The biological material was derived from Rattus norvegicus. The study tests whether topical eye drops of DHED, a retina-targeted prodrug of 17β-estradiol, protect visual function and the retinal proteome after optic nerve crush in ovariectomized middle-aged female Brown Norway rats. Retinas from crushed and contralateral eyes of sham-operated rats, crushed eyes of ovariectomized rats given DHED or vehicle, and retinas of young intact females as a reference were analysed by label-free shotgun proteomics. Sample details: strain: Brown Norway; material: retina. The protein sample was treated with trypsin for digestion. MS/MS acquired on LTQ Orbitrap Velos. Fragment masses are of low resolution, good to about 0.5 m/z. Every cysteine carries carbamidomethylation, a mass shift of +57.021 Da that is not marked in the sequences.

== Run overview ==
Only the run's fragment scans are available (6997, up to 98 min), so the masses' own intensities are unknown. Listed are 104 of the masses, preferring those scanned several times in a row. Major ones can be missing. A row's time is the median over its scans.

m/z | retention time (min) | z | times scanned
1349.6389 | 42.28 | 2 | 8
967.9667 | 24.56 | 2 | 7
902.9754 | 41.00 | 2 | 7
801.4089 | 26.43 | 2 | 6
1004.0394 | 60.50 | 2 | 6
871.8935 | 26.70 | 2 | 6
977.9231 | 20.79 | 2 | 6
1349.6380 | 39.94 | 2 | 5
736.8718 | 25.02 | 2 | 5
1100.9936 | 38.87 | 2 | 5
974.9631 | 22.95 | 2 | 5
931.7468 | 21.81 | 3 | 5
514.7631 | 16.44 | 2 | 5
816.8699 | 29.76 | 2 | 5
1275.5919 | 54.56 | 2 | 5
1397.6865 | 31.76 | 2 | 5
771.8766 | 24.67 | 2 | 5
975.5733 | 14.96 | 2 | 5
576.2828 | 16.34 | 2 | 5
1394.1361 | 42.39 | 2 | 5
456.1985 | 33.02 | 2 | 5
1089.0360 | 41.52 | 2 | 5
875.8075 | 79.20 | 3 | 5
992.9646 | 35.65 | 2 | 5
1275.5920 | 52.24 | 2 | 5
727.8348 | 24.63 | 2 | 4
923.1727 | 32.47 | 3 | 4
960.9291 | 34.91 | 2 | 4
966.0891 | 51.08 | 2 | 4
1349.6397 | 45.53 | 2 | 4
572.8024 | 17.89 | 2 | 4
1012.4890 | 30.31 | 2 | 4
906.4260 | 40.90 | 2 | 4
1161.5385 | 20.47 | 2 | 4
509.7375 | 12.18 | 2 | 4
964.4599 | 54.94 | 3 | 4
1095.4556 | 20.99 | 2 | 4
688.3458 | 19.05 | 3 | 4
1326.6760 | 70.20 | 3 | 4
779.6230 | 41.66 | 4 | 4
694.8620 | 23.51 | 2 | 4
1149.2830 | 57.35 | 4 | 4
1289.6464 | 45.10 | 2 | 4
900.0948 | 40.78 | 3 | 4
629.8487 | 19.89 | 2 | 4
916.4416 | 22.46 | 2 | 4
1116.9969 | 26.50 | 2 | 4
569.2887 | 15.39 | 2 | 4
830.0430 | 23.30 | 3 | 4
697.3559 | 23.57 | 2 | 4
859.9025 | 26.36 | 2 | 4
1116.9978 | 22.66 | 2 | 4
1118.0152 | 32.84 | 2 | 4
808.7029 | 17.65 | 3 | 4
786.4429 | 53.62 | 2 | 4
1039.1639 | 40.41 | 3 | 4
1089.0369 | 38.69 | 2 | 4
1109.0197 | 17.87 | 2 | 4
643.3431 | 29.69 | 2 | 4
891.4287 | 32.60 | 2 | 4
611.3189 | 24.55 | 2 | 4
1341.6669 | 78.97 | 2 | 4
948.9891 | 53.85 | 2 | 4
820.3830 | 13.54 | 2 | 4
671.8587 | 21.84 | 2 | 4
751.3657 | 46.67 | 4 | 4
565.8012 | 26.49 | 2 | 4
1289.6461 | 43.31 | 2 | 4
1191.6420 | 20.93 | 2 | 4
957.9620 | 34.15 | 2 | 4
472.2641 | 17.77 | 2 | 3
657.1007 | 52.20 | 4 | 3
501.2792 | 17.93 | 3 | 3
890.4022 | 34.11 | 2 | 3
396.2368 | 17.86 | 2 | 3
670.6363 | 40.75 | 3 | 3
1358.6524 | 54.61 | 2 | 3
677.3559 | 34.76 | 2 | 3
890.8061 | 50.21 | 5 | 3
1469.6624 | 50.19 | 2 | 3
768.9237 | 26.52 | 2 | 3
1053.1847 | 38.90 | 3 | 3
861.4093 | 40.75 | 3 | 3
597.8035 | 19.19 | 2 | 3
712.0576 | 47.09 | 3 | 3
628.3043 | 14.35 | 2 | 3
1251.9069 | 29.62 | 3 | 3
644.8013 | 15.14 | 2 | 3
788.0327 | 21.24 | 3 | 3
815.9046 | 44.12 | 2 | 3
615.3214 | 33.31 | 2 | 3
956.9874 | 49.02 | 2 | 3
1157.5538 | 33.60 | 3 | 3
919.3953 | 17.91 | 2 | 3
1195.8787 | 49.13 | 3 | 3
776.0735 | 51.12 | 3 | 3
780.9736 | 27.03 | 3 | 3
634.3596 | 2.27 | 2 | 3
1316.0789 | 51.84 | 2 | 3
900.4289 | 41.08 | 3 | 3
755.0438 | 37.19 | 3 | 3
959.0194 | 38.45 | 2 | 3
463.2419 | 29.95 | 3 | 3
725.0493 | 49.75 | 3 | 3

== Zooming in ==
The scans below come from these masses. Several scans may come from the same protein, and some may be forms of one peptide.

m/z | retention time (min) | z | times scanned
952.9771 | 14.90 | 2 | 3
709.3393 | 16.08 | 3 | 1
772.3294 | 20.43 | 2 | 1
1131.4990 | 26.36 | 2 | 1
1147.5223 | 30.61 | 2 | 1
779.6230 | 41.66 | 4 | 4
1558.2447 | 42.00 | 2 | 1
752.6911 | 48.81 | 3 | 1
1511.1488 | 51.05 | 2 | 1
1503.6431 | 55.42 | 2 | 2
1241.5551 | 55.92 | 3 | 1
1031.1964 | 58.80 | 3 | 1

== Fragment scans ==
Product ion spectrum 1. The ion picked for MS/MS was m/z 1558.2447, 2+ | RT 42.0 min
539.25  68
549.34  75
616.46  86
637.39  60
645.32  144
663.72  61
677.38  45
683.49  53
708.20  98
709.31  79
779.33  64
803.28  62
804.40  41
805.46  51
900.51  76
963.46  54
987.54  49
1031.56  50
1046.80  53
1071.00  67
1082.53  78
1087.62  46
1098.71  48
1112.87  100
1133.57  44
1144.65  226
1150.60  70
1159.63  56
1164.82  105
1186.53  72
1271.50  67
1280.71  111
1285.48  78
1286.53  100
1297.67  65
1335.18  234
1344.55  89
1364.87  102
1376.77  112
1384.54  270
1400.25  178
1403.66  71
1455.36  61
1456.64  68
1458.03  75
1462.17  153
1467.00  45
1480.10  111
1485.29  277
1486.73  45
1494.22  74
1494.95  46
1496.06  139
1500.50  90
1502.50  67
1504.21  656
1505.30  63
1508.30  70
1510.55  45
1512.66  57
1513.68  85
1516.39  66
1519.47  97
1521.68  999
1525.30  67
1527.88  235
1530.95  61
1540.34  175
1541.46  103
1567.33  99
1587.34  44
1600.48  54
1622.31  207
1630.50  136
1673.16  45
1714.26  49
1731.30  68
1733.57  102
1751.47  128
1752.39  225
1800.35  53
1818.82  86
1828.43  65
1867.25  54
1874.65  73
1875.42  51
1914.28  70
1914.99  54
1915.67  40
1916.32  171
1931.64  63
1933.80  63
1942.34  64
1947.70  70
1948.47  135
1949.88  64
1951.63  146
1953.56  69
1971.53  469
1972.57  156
Ion assignments:
ion	m/z
y11	1384.54
y12 +T	1485.29
y13 +H	1622.31
y14 +E	1751.47
y16 +GY	1971.53
y22²⁺	1344.55
y24²⁺ +KV	1458.03
b14	1630.50
y14-H2O	1733.57
y16-H2O	1953.56
b17-H2O	1947.70
b17-NH3	1948.47
y16+i	1972.57
Rank 1: SLKVECGAWIGYEHTSFCGQQFILER, 99%
From: Beta-crystallin A3 (Cryba1, P14881)

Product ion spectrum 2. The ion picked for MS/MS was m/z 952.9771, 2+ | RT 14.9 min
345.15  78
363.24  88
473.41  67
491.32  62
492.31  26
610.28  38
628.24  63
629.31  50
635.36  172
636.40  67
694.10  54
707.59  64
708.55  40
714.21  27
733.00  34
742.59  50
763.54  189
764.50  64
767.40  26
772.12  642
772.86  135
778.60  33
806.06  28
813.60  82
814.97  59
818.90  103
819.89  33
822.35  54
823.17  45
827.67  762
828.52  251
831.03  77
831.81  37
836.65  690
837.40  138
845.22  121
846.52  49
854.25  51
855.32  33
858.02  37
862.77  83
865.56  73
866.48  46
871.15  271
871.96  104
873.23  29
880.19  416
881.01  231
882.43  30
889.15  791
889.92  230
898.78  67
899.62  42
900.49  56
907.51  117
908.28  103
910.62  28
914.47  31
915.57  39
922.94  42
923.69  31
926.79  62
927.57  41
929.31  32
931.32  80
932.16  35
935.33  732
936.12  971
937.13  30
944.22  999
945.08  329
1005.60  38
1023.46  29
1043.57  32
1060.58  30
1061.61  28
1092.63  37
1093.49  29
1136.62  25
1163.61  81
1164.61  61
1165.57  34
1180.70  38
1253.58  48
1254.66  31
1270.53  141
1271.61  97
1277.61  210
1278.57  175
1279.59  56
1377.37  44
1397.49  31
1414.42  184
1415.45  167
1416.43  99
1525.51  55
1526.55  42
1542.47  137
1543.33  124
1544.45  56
Ion assignments:
ion	m/z
y3 +ESK	363.24
y4 +K	491.32
y5 +H	628.24
y11	1270.53
b5	635.36
b7 +PI	845.22
b10 +CSA	1163.61
b11 +N	1277.61
b12 +H	1414.42
b13 +K	1542.47
b13²⁺	772.12
b14²⁺ +E	836.65
b15²⁺ +S	880.19
y5-H2O	610.28
y8-H2O	882.43
b6-H2O	714.21
b12-NH3	1397.49
b13-NH3	1525.51
precursor-H2O²⁺	944.22
y4+i	492.31
b5+i	636.40
b10+i	1164.61
y11+i	1271.61
b11+i	1278.57
b12+i	1415.45
b13-NH3+i	1526.55
b13+i	1543.33
Rank 1: LMSFRPICSANHKESK, 99%
From: Beta-crystallin A3 (Cryba1, P14881)

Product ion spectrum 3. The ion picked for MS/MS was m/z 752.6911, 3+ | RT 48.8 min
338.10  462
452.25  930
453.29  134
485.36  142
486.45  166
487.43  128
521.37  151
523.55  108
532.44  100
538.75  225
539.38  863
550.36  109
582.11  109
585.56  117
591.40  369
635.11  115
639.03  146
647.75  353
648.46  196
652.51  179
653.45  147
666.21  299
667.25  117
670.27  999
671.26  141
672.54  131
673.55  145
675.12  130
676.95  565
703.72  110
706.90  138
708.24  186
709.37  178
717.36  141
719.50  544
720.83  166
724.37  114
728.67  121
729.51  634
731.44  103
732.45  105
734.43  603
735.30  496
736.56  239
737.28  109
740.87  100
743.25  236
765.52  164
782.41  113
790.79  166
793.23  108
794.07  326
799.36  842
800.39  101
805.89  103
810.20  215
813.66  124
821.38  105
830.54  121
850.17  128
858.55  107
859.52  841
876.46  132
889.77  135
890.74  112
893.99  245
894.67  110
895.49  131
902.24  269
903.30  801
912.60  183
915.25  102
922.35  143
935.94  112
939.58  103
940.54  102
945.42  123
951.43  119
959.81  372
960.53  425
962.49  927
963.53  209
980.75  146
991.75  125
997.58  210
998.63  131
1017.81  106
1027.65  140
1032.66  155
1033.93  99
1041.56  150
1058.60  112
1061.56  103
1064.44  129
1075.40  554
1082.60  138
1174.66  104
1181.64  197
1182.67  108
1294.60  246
Ion assignments:
ion	m/z
y3 +NYR	452.25
y4 +S	539.38
y5 +M	670.27
y6 +E	799.36
y7 +Y	962.49
y8 +L	1075.40
y9 +V	1174.66
b5	550.36
b9	1082.60
b10 +V	1181.64
b10²⁺	591.40
b11 +L	1294.60
b11²⁺	647.75
b12²⁺ +Y	729.51
b13²⁺ +E	794.07
b14²⁺ +M	859.52
b15²⁺ +S	903.30
b17²⁺ +NY	1041.56
y2 or b3	338.10
y15²⁺ or b16²⁺	959.81
y3+i	453.29
y5+i	671.26
y6+i	800.39
y7+i	963.53
b10+i	1182.67
Rank 1: SLHVLEGCWVLYEMSNYR, 99%
From: Gamma-crystallin C (Crygc, F1LQX2)

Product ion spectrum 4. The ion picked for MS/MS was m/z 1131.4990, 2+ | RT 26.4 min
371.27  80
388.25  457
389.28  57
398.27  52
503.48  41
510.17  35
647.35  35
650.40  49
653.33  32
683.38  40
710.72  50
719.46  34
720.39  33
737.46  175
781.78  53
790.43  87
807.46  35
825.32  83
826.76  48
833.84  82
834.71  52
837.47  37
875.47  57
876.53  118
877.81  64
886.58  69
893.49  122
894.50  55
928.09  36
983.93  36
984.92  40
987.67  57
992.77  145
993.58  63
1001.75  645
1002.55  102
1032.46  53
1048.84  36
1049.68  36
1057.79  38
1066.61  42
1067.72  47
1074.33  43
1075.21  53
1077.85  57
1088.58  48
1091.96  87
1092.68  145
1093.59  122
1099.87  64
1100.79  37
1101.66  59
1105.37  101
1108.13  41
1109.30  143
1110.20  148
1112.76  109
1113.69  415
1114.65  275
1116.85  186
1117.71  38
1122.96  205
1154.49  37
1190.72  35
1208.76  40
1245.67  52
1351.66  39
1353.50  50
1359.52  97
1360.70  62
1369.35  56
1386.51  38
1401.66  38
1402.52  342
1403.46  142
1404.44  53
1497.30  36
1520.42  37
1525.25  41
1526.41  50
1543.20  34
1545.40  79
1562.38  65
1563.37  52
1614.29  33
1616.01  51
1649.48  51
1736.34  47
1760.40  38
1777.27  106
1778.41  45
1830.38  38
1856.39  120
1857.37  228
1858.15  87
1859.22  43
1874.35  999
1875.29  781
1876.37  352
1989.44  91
Ion assignments:
ion	m/z
y3 +NVR	388.25
y5 +FD	650.40
y6 +S	737.46
y7 +R	893.49
y9 +SE	1109.30
y10 +V	1208.76
y13²⁺ +CPN	790.43
y14²⁺ +S	833.84
y16²⁺ +TS	928.09
y17²⁺ +F	1001.75
b6	683.38
y3-NH3	371.27
y6-H2O	719.46
y7-H2O	875.47
y7-NH3	876.53
y10-H2O	1190.72
y12-H2O	1401.66
y17-H2O²⁺	992.77
b7-H2O	825.32
b12-H2O	1351.66
y3+i	389.28
y7+i	894.50
Rank 1: MEFTSSCPNVSERSFDNVR, 99%
From: Beta-crystallin A3 (Cryba1, P14881)

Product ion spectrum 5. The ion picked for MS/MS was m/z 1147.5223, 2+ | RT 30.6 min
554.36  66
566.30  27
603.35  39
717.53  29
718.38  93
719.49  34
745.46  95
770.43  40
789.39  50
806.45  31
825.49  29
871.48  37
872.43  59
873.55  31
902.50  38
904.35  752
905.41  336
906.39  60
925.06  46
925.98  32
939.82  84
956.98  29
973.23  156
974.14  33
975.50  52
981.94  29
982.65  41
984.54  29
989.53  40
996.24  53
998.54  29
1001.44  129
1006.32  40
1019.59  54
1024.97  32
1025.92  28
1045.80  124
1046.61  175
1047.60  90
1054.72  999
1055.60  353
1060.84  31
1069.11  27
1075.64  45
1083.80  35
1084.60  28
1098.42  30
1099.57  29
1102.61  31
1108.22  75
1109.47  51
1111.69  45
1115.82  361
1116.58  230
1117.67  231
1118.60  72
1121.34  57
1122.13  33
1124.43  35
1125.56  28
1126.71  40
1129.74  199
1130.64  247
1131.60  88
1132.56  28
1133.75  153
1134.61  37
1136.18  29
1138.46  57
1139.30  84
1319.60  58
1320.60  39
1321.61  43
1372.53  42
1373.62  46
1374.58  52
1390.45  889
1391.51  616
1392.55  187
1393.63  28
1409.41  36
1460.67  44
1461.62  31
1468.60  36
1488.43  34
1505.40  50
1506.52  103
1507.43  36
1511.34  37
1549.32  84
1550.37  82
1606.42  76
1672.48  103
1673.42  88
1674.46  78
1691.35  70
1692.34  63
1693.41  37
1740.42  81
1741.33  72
Ion assignments:
ion	m/z
y4	554.36
y5 +Y	717.53
y7 +NA	902.50
y8 +S	989.53
y9 +G	1046.61
y11 +WS	1319.60
y12 +A	1390.45
y16²⁺	973.23
y17²⁺ +Y	1054.72
b5	603.35
b6 +W	789.39
b7 +D	904.35
b8 +A	975.50
b13	1506.52
y6-H2O	770.43
y12-H2O	1372.53
y12-NH3	1373.62
b12-H2O	1374.58
precursor-NH3²⁺	1139.30
b7+i	905.41
y9+i	1047.60
y11+i	1320.60
y12+i	1391.51
b13+i	1507.43
Rank 1: GEYPRWDAWSGSNAYHIER, 99%
From: Beta-crystallin A3 (Cryba1, P14881)

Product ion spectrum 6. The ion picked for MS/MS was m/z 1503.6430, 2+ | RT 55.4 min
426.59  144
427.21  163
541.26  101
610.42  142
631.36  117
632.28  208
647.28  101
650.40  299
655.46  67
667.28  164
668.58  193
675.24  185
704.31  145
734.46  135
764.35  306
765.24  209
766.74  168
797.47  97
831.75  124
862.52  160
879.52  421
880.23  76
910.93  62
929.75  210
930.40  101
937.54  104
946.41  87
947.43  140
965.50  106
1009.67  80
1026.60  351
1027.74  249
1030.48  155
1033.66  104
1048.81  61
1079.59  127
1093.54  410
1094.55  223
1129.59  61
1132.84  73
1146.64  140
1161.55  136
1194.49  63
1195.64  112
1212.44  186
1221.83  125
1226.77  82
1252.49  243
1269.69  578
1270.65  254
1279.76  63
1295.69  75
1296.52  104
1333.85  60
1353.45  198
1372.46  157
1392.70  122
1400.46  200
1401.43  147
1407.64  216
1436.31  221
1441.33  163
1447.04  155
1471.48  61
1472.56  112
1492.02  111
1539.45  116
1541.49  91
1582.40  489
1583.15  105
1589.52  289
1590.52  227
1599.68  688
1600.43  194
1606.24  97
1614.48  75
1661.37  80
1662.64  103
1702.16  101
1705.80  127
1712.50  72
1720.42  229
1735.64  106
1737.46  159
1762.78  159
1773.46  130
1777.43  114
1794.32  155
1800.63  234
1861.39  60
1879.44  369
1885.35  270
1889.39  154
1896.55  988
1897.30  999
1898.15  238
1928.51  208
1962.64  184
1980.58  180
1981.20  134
Ion assignments:
ion	m/z
y6	650.40
y8 +NN(deam)	879.52
y9 +F	1026.60
y10 +W	1212.44
y11 +G	1269.69
y12 +M	1400.46
y13 +A	1471.48
y14 +Q	1599.68
y17 +PSL	1896.55
b7	947.43
b11	1407.64
y6-H2O	632.28
y8-NH3	862.52
y9-NH3	1009.67
y10-H2O	1194.49
y10-NH3	1195.64
b3-NH3	427.21
b7-NH3	930.40
b8-NH3	1093.54
y9+i	1027.74
b8-NH3+i	1094.55
y11+i	1270.65
y12+i	1401.43
Rank 1: QWEICDDYPSLQAMGWFNN(deam)EVGSMK, 55%; else QWEICDDYPSLQAMGWFN(deam)NEVGSMK, 45%
Too few site-determining ions to place the modification firmly.
From: Beta-crystallin A3 (Cryba1, P14881)

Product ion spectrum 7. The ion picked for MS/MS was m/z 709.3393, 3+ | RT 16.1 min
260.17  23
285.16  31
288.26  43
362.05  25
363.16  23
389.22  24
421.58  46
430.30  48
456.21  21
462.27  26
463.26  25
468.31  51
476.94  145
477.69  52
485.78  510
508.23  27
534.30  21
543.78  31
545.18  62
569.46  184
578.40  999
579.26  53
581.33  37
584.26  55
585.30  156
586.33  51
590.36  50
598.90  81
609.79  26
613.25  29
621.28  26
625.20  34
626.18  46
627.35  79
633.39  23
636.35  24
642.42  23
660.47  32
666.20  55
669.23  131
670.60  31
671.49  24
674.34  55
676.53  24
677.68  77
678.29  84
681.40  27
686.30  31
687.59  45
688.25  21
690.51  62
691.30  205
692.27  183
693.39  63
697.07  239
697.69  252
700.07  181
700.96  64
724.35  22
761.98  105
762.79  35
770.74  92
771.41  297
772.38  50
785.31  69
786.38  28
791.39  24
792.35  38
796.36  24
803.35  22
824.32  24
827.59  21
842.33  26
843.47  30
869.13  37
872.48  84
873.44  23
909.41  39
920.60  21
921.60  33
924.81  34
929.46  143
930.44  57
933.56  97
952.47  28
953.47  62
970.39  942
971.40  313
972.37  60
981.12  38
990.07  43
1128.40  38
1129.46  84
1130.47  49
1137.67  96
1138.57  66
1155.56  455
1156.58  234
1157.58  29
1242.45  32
Ion assignments:
ion	m/z
y2 +LK	260.17
y3 +E	389.22
y5 +PV	585.30
y7 +GE	771.41
y8 +T	872.48
y9 +G	929.46
y11 +PE	1155.56
y11²⁺	578.40
y12²⁺ +Q	642.42
b3 +GAR	285.16
b6 +PSD	584.26
b8 +SN	785.31
b9 +G	842.33
b10 +Q	970.39
b10²⁺	485.78
b12²⁺ +PE	598.90
b14²⁺ +GT	678.29
b16²⁺ +GE	770.74
b19²⁺ +PVE	933.56
y11-H2O²⁺	569.46
b9-H2O	824.32
b10-H2O²⁺	476.94
b16-H2O²⁺	761.98
b14-NH3²⁺ or b14-H2O²⁺	669.23
b15-H2O²⁺ or b15-NH3²⁺	697.69
y5+i	586.33
y7+i	772.38
b8+i	786.38
y8+i	873.44
y9+i	930.44
b10+i	971.40
y11+i	1156.58
Rank 1: GARPSDSNGQPEGTGEPVELK via the M+1 peak, 90%
From: Lens fiber major intrinsic protein (Mip, P09011)

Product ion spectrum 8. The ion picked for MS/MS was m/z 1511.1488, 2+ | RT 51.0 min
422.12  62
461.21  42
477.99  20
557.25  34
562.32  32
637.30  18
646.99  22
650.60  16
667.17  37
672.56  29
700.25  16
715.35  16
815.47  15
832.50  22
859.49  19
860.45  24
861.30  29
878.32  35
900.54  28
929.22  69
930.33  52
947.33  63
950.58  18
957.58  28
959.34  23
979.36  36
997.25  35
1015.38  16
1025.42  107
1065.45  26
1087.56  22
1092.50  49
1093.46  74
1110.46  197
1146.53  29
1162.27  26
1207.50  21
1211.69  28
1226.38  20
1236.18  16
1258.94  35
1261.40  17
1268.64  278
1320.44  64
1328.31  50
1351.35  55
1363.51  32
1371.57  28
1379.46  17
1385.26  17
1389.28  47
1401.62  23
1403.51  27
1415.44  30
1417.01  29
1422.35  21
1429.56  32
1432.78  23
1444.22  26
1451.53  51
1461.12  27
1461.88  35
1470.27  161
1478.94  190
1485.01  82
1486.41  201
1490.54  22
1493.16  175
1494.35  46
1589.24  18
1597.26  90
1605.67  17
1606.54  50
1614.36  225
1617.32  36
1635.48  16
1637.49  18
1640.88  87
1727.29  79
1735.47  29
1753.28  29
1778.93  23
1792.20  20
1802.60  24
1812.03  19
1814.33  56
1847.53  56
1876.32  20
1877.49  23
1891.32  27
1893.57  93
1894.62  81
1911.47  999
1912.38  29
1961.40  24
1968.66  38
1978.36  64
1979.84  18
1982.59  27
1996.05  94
Ion assignments:
ion	m/z
y4	422.12
y8	878.32
y9 +F	1025.42
y11 +GW	1268.64
y12 +M(ox)	1415.44
y13 +A	1486.41
y14 +Q	1614.36
y17 +PSL	1911.47
b4	557.25
b8	1110.46
b9 +P	1207.50
b13	1606.54
y8-NH3	861.30
y17-H2O	1893.57
b7-H2O	929.22
b11-H2O	1389.28
b14-H2O	1735.47
a16	1968.66
y17-H2O+i	1894.62
y17+i	1912.38
Rank 1: QWEICDDYPSLQAM(ox)GWFNNEVGSMK, 99%
From: Beta-crystallin A3 (Cryba1, P14881)

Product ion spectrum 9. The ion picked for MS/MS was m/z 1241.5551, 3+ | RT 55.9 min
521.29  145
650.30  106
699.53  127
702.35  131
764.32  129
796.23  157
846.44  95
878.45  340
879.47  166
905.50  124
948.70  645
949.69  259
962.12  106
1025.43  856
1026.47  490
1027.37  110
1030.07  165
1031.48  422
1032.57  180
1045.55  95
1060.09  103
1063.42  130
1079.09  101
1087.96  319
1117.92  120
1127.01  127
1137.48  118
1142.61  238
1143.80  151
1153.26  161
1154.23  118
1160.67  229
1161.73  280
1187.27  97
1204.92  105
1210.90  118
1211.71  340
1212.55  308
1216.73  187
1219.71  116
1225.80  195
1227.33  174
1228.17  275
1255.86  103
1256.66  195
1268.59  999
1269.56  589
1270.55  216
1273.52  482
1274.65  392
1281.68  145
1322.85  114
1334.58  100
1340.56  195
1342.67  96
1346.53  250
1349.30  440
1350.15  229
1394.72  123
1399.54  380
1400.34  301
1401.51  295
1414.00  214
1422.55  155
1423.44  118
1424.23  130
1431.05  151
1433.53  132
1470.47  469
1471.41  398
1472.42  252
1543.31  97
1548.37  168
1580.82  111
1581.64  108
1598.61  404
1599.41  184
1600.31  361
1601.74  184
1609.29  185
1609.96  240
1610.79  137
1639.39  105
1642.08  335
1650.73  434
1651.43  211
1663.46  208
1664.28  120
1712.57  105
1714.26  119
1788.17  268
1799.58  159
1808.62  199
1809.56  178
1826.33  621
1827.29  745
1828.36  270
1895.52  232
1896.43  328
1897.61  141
Ion assignments:
ion	m/z
y5	521.29
y6 +E	650.30
y7 +N	764.32
y8 +N	878.45
y9 +F	1025.43
y10 +W	1211.71
y11 +G	1268.59
y12 +M	1399.54
y13 +A	1470.47
y14 +Q	1598.61
y17²⁺ +PSL	948.70
y18²⁺ +Y	1030.07
y19²⁺ +D	1087.96
y22²⁺ +ICD	1281.68
y23²⁺ +E	1346.53
y27²⁺	1609.96
b8	1031.48
b10 +EI	1273.52
b11 +C	1433.53
b22²⁺	1349.30
b23²⁺ +F	1422.55
b27²⁺	1650.73
b14-H2O	1808.62
y8+i	879.47
y9+i	1026.47
b8+i	1032.57
y10+i	1212.55
y11+i	1269.56
b10+i	1274.65
y13+i	1471.41
y14+i	1599.41
b14-H2O+i	1809.56
Rank 1: ENFIGRQWEICDDYPSLQAMGWFNNEVGSMK via the M+1 peak, 85%; else other, 15%
From: Beta-crystallin A3 (Cryba1, P14881)

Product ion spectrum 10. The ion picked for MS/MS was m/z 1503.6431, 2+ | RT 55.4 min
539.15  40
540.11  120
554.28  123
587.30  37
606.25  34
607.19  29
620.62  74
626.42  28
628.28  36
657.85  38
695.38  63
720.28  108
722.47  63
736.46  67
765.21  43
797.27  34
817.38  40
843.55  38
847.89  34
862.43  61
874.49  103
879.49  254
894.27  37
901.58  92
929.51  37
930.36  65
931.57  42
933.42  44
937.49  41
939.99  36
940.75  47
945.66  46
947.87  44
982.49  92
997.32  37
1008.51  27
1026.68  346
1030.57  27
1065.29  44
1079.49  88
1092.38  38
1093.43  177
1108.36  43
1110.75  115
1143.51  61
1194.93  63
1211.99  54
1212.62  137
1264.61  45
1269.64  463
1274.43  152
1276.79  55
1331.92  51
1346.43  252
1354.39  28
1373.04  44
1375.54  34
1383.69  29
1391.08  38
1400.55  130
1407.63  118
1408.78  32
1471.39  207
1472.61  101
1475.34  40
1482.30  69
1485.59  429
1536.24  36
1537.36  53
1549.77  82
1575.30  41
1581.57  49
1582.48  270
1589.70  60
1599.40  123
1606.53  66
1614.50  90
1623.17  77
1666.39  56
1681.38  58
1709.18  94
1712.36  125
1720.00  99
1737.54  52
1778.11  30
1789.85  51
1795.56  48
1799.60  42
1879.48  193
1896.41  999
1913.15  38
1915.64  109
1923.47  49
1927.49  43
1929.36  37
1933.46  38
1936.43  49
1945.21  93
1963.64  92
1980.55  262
Compared with scan 8, the neutral mass is about 15.01 Da lighter. The peaks in common include that scan's b13. Shifted by that mass: that scan's y12 to 1400.55, y13 to 1471.39, y14 to 1599.40, y17 to 1896.41.
Ion assignments:
ion	m/z
y7	765.21
y8 +N	879.49
y9 +F	1026.68
y10 +W	1212.62
y11 +G	1269.64
y12 +M	1400.55
y13 +A	1471.39
y13²⁺	736.46
y14 +Q	1599.40
y17 +PSL	1896.41
y18²⁺ +Y	1030.57
y23²⁺	1346.43
b11	1407.63
b13 +QA	1606.53
y8-NH3	862.43
y9-H2O	1008.51
b4-H2O	539.15
b4-NH3	540.11
b7-NH3	930.36
b8-H2O	1092.38
b8-NH3	1093.43
b13-NH3	1589.70
b11+i	1408.78
Rank 1: QWEICDDYPSLQAMGWFNN(deam)EVGSMK, 80%; else QWEICDDYPSLQAMGWFN(deam)NEVGSMK, 10%
Too few site-determining ions to place the modification firmly.
From: Beta-crystallin A3 (Cryba1, P14881)

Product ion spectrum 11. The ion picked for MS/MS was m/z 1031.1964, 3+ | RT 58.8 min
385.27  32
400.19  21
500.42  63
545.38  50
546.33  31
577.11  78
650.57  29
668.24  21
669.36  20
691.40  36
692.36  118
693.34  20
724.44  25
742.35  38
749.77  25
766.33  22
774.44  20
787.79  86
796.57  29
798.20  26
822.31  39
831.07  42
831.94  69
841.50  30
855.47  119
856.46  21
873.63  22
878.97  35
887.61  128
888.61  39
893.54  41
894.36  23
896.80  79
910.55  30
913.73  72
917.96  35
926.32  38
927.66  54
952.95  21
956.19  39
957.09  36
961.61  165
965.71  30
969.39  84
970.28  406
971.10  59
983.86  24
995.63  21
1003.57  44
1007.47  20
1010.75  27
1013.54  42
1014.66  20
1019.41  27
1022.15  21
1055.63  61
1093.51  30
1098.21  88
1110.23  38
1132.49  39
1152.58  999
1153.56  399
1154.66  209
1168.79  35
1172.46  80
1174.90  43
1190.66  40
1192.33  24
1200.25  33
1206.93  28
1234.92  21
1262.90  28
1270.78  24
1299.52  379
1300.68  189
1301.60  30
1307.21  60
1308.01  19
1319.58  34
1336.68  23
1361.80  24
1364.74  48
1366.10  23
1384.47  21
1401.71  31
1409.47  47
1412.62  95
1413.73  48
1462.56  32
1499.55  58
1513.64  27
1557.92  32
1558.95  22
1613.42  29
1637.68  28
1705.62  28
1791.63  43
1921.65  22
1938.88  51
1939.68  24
Ion assignments:
ion	m/z
y3 +LPR	385.27
y4 +C	545.38
y5 +F	692.36
y6 +Y	855.47
y8 +EA	1055.63
y9 +P	1152.58
y10 +F	1299.52
y11 +L	1412.62
y16²⁺	969.39
y20²⁺	1168.79
b12	1364.74
b14²⁺ +NL	796.57
b17²⁺ +SLF	970.28
b21²⁺	1200.25
b16-H2O²⁺	887.61
b14-H2O²⁺ or b14-NH3²⁺	787.79
y5+i	693.34
y6+i	856.46
y9+i	1153.56
y10+i	1300.68
y11+i	1413.73
Rank 1: QLEDIRLDGNPINLSLFPEAYFCLPR via the M+1 peak, 99%
From: Opticin (Optc, A0A096MK02)

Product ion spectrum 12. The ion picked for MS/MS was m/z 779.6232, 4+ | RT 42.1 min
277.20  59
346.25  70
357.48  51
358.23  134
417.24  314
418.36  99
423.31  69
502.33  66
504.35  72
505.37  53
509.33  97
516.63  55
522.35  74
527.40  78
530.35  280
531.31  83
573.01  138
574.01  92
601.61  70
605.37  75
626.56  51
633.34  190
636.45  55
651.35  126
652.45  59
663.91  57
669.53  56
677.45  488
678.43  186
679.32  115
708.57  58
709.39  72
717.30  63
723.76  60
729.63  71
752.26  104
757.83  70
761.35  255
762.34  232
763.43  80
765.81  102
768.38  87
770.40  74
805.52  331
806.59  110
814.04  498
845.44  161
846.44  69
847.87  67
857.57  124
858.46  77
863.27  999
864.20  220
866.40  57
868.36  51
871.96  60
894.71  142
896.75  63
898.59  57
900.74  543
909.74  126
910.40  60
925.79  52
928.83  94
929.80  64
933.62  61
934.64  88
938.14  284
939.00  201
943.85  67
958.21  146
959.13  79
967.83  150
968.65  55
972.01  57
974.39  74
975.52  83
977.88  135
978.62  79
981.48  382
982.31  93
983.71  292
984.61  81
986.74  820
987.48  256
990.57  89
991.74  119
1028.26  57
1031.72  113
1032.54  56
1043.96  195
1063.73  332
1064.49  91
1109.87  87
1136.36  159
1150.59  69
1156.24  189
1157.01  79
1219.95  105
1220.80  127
Ion assignments:
ion	m/z
y3 +LER	417.24
y4 +I	530.35
y5 +F	677.45
y6 +Q	805.52
y7 +Q	933.62
y8 +G	990.57
y9 +C	1150.59
y15²⁺	958.21
y16²⁺ +G	986.74
y18²⁺ +WI	1136.36
b6	717.30
b8 +GA	845.44
b8²⁺	423.31
b10²⁺ +WI	573.01
b15²⁺	866.40
b17²⁺ +SF	983.71
b18²⁺ +C	1063.73
b20²⁺ +GQ	1156.24
b21²⁺ +Q	1219.95
b21³⁺	814.04
b23³⁺ +FI	900.74
b25³⁺ +LE	981.48
b15-H2O²⁺	857.57
y3+i	418.36
y4+i	531.31
y5+i	678.43
y6+i	806.59
b8+i	846.44
Rank 1: SLKVECGAWIGYEHTSFCGQQFILER, 99%
From: Beta-crystallin A3 (Cryba1, P14881)

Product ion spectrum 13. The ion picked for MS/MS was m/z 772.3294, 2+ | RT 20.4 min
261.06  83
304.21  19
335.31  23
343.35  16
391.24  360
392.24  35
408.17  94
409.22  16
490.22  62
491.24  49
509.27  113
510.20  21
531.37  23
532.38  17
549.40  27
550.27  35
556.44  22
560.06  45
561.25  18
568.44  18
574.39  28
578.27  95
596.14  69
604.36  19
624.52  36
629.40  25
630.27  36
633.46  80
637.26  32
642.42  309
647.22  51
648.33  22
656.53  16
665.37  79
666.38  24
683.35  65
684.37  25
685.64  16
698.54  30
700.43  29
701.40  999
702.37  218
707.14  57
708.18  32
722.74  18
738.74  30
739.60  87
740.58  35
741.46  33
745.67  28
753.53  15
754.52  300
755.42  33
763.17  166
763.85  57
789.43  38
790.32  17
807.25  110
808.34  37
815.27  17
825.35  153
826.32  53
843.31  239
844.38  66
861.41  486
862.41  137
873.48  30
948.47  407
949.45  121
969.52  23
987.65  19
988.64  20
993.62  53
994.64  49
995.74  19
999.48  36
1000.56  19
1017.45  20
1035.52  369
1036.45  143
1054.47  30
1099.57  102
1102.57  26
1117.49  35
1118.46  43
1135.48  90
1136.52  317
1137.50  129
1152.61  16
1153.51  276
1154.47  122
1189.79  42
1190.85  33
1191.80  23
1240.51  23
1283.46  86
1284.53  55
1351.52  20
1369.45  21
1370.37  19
Compared with scan 4, the neutral mass is about 718.34 Da lighter. Shifted by that mass, divided by the ion's charge: scan 4's y9 to 391.24 (y3 here), y10 to 490.22 (y4 here), y17²⁺ to 642.42 (y11²⁺ here).
Ion assignments:
ion	m/z
y2 +ER	304.21
y3 +S	391.24
y4 +V	490.22
y5 +N	604.36
y6 +P	701.40
y7 +C	861.41
y8 +S	948.47
y9 +S	1035.52
y10 +T	1136.52
y11 +F	1283.46
y11²⁺	642.42
b2 +ME	261.06
b3 +F	408.17
b4 +T	509.27
b7 +SSC	843.31
b9 +PN	1054.47
b10 +V	1153.51
b11 +S	1240.51
y9-H2O	1017.45
y10-H2O	1118.46
b5-H2O	578.27
b6-H2O	665.37
b7-H2O	825.35
b10-H2O	1135.48
b12-H2O	1351.52
precursor-H2O²⁺	763.17
y3+i	392.24
b3+i	409.22
b4+i	510.20
b6-H2O+i	666.38
y6+i	702.37
b7-H2O+i	826.32
y7+i	862.41
y8+i	949.45
y10+i	1137.50
b10+i	1154.47
y11+i	1284.53
Rank 1: MEFTSSCPNVSER, 99%
From: Beta-crystallin A3 (Cryba1, P14881)

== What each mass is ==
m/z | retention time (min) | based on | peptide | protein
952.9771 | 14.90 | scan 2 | LMSFRPICSANHKESK | Cryba1
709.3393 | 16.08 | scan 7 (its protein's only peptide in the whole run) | GARPSDSNGQPEGTGEPVELK via the M+1 peak | Mip (rests on one peptide)
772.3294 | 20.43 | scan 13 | MEFTSSCPNVSER | Cryba1
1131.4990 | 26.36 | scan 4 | MEFTSSCPNVSERSFDNVR | Cryba1
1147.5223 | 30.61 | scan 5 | GEYPRWDAWSGSNAYHIER | Cryba1
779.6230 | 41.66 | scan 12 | SLKVECGAWIGYEHTSFCGQQFILER | Cryba1
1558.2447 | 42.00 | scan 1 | SLKVECGAWIGYEHTSFCGQQFILER | Cryba1
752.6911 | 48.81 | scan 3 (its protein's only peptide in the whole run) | SLHVLEGCWVLYEMSNYR | Crygc (rests on one peptide)
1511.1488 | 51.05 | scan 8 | QWEICDDYPSLQAM(ox)GWFNNEVGSMK | Cryba1
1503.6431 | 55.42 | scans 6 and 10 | QWEICDDYPSLQAMGWFNN(deam)EVGSMK (site uncertain) | Cryba1
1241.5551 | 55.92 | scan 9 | ENFIGRQWEICDDYPSLQAMGWFNNEVGSMK via the M+1 peak | Cryba1
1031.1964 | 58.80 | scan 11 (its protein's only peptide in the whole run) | QLEDIRLDGNPINLSLFPEAYFCLPR via the M+1 peak | Optc (rests on one peptide)

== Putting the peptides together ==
- Scans 1, 2, 4, 5, 6, 8, 9, 10, 12 and 13: 7 peptides of Beta-crystallin A3 (Cryba1, P14881). These scans cover residues 46-125 and 132-162 of its 215 residues.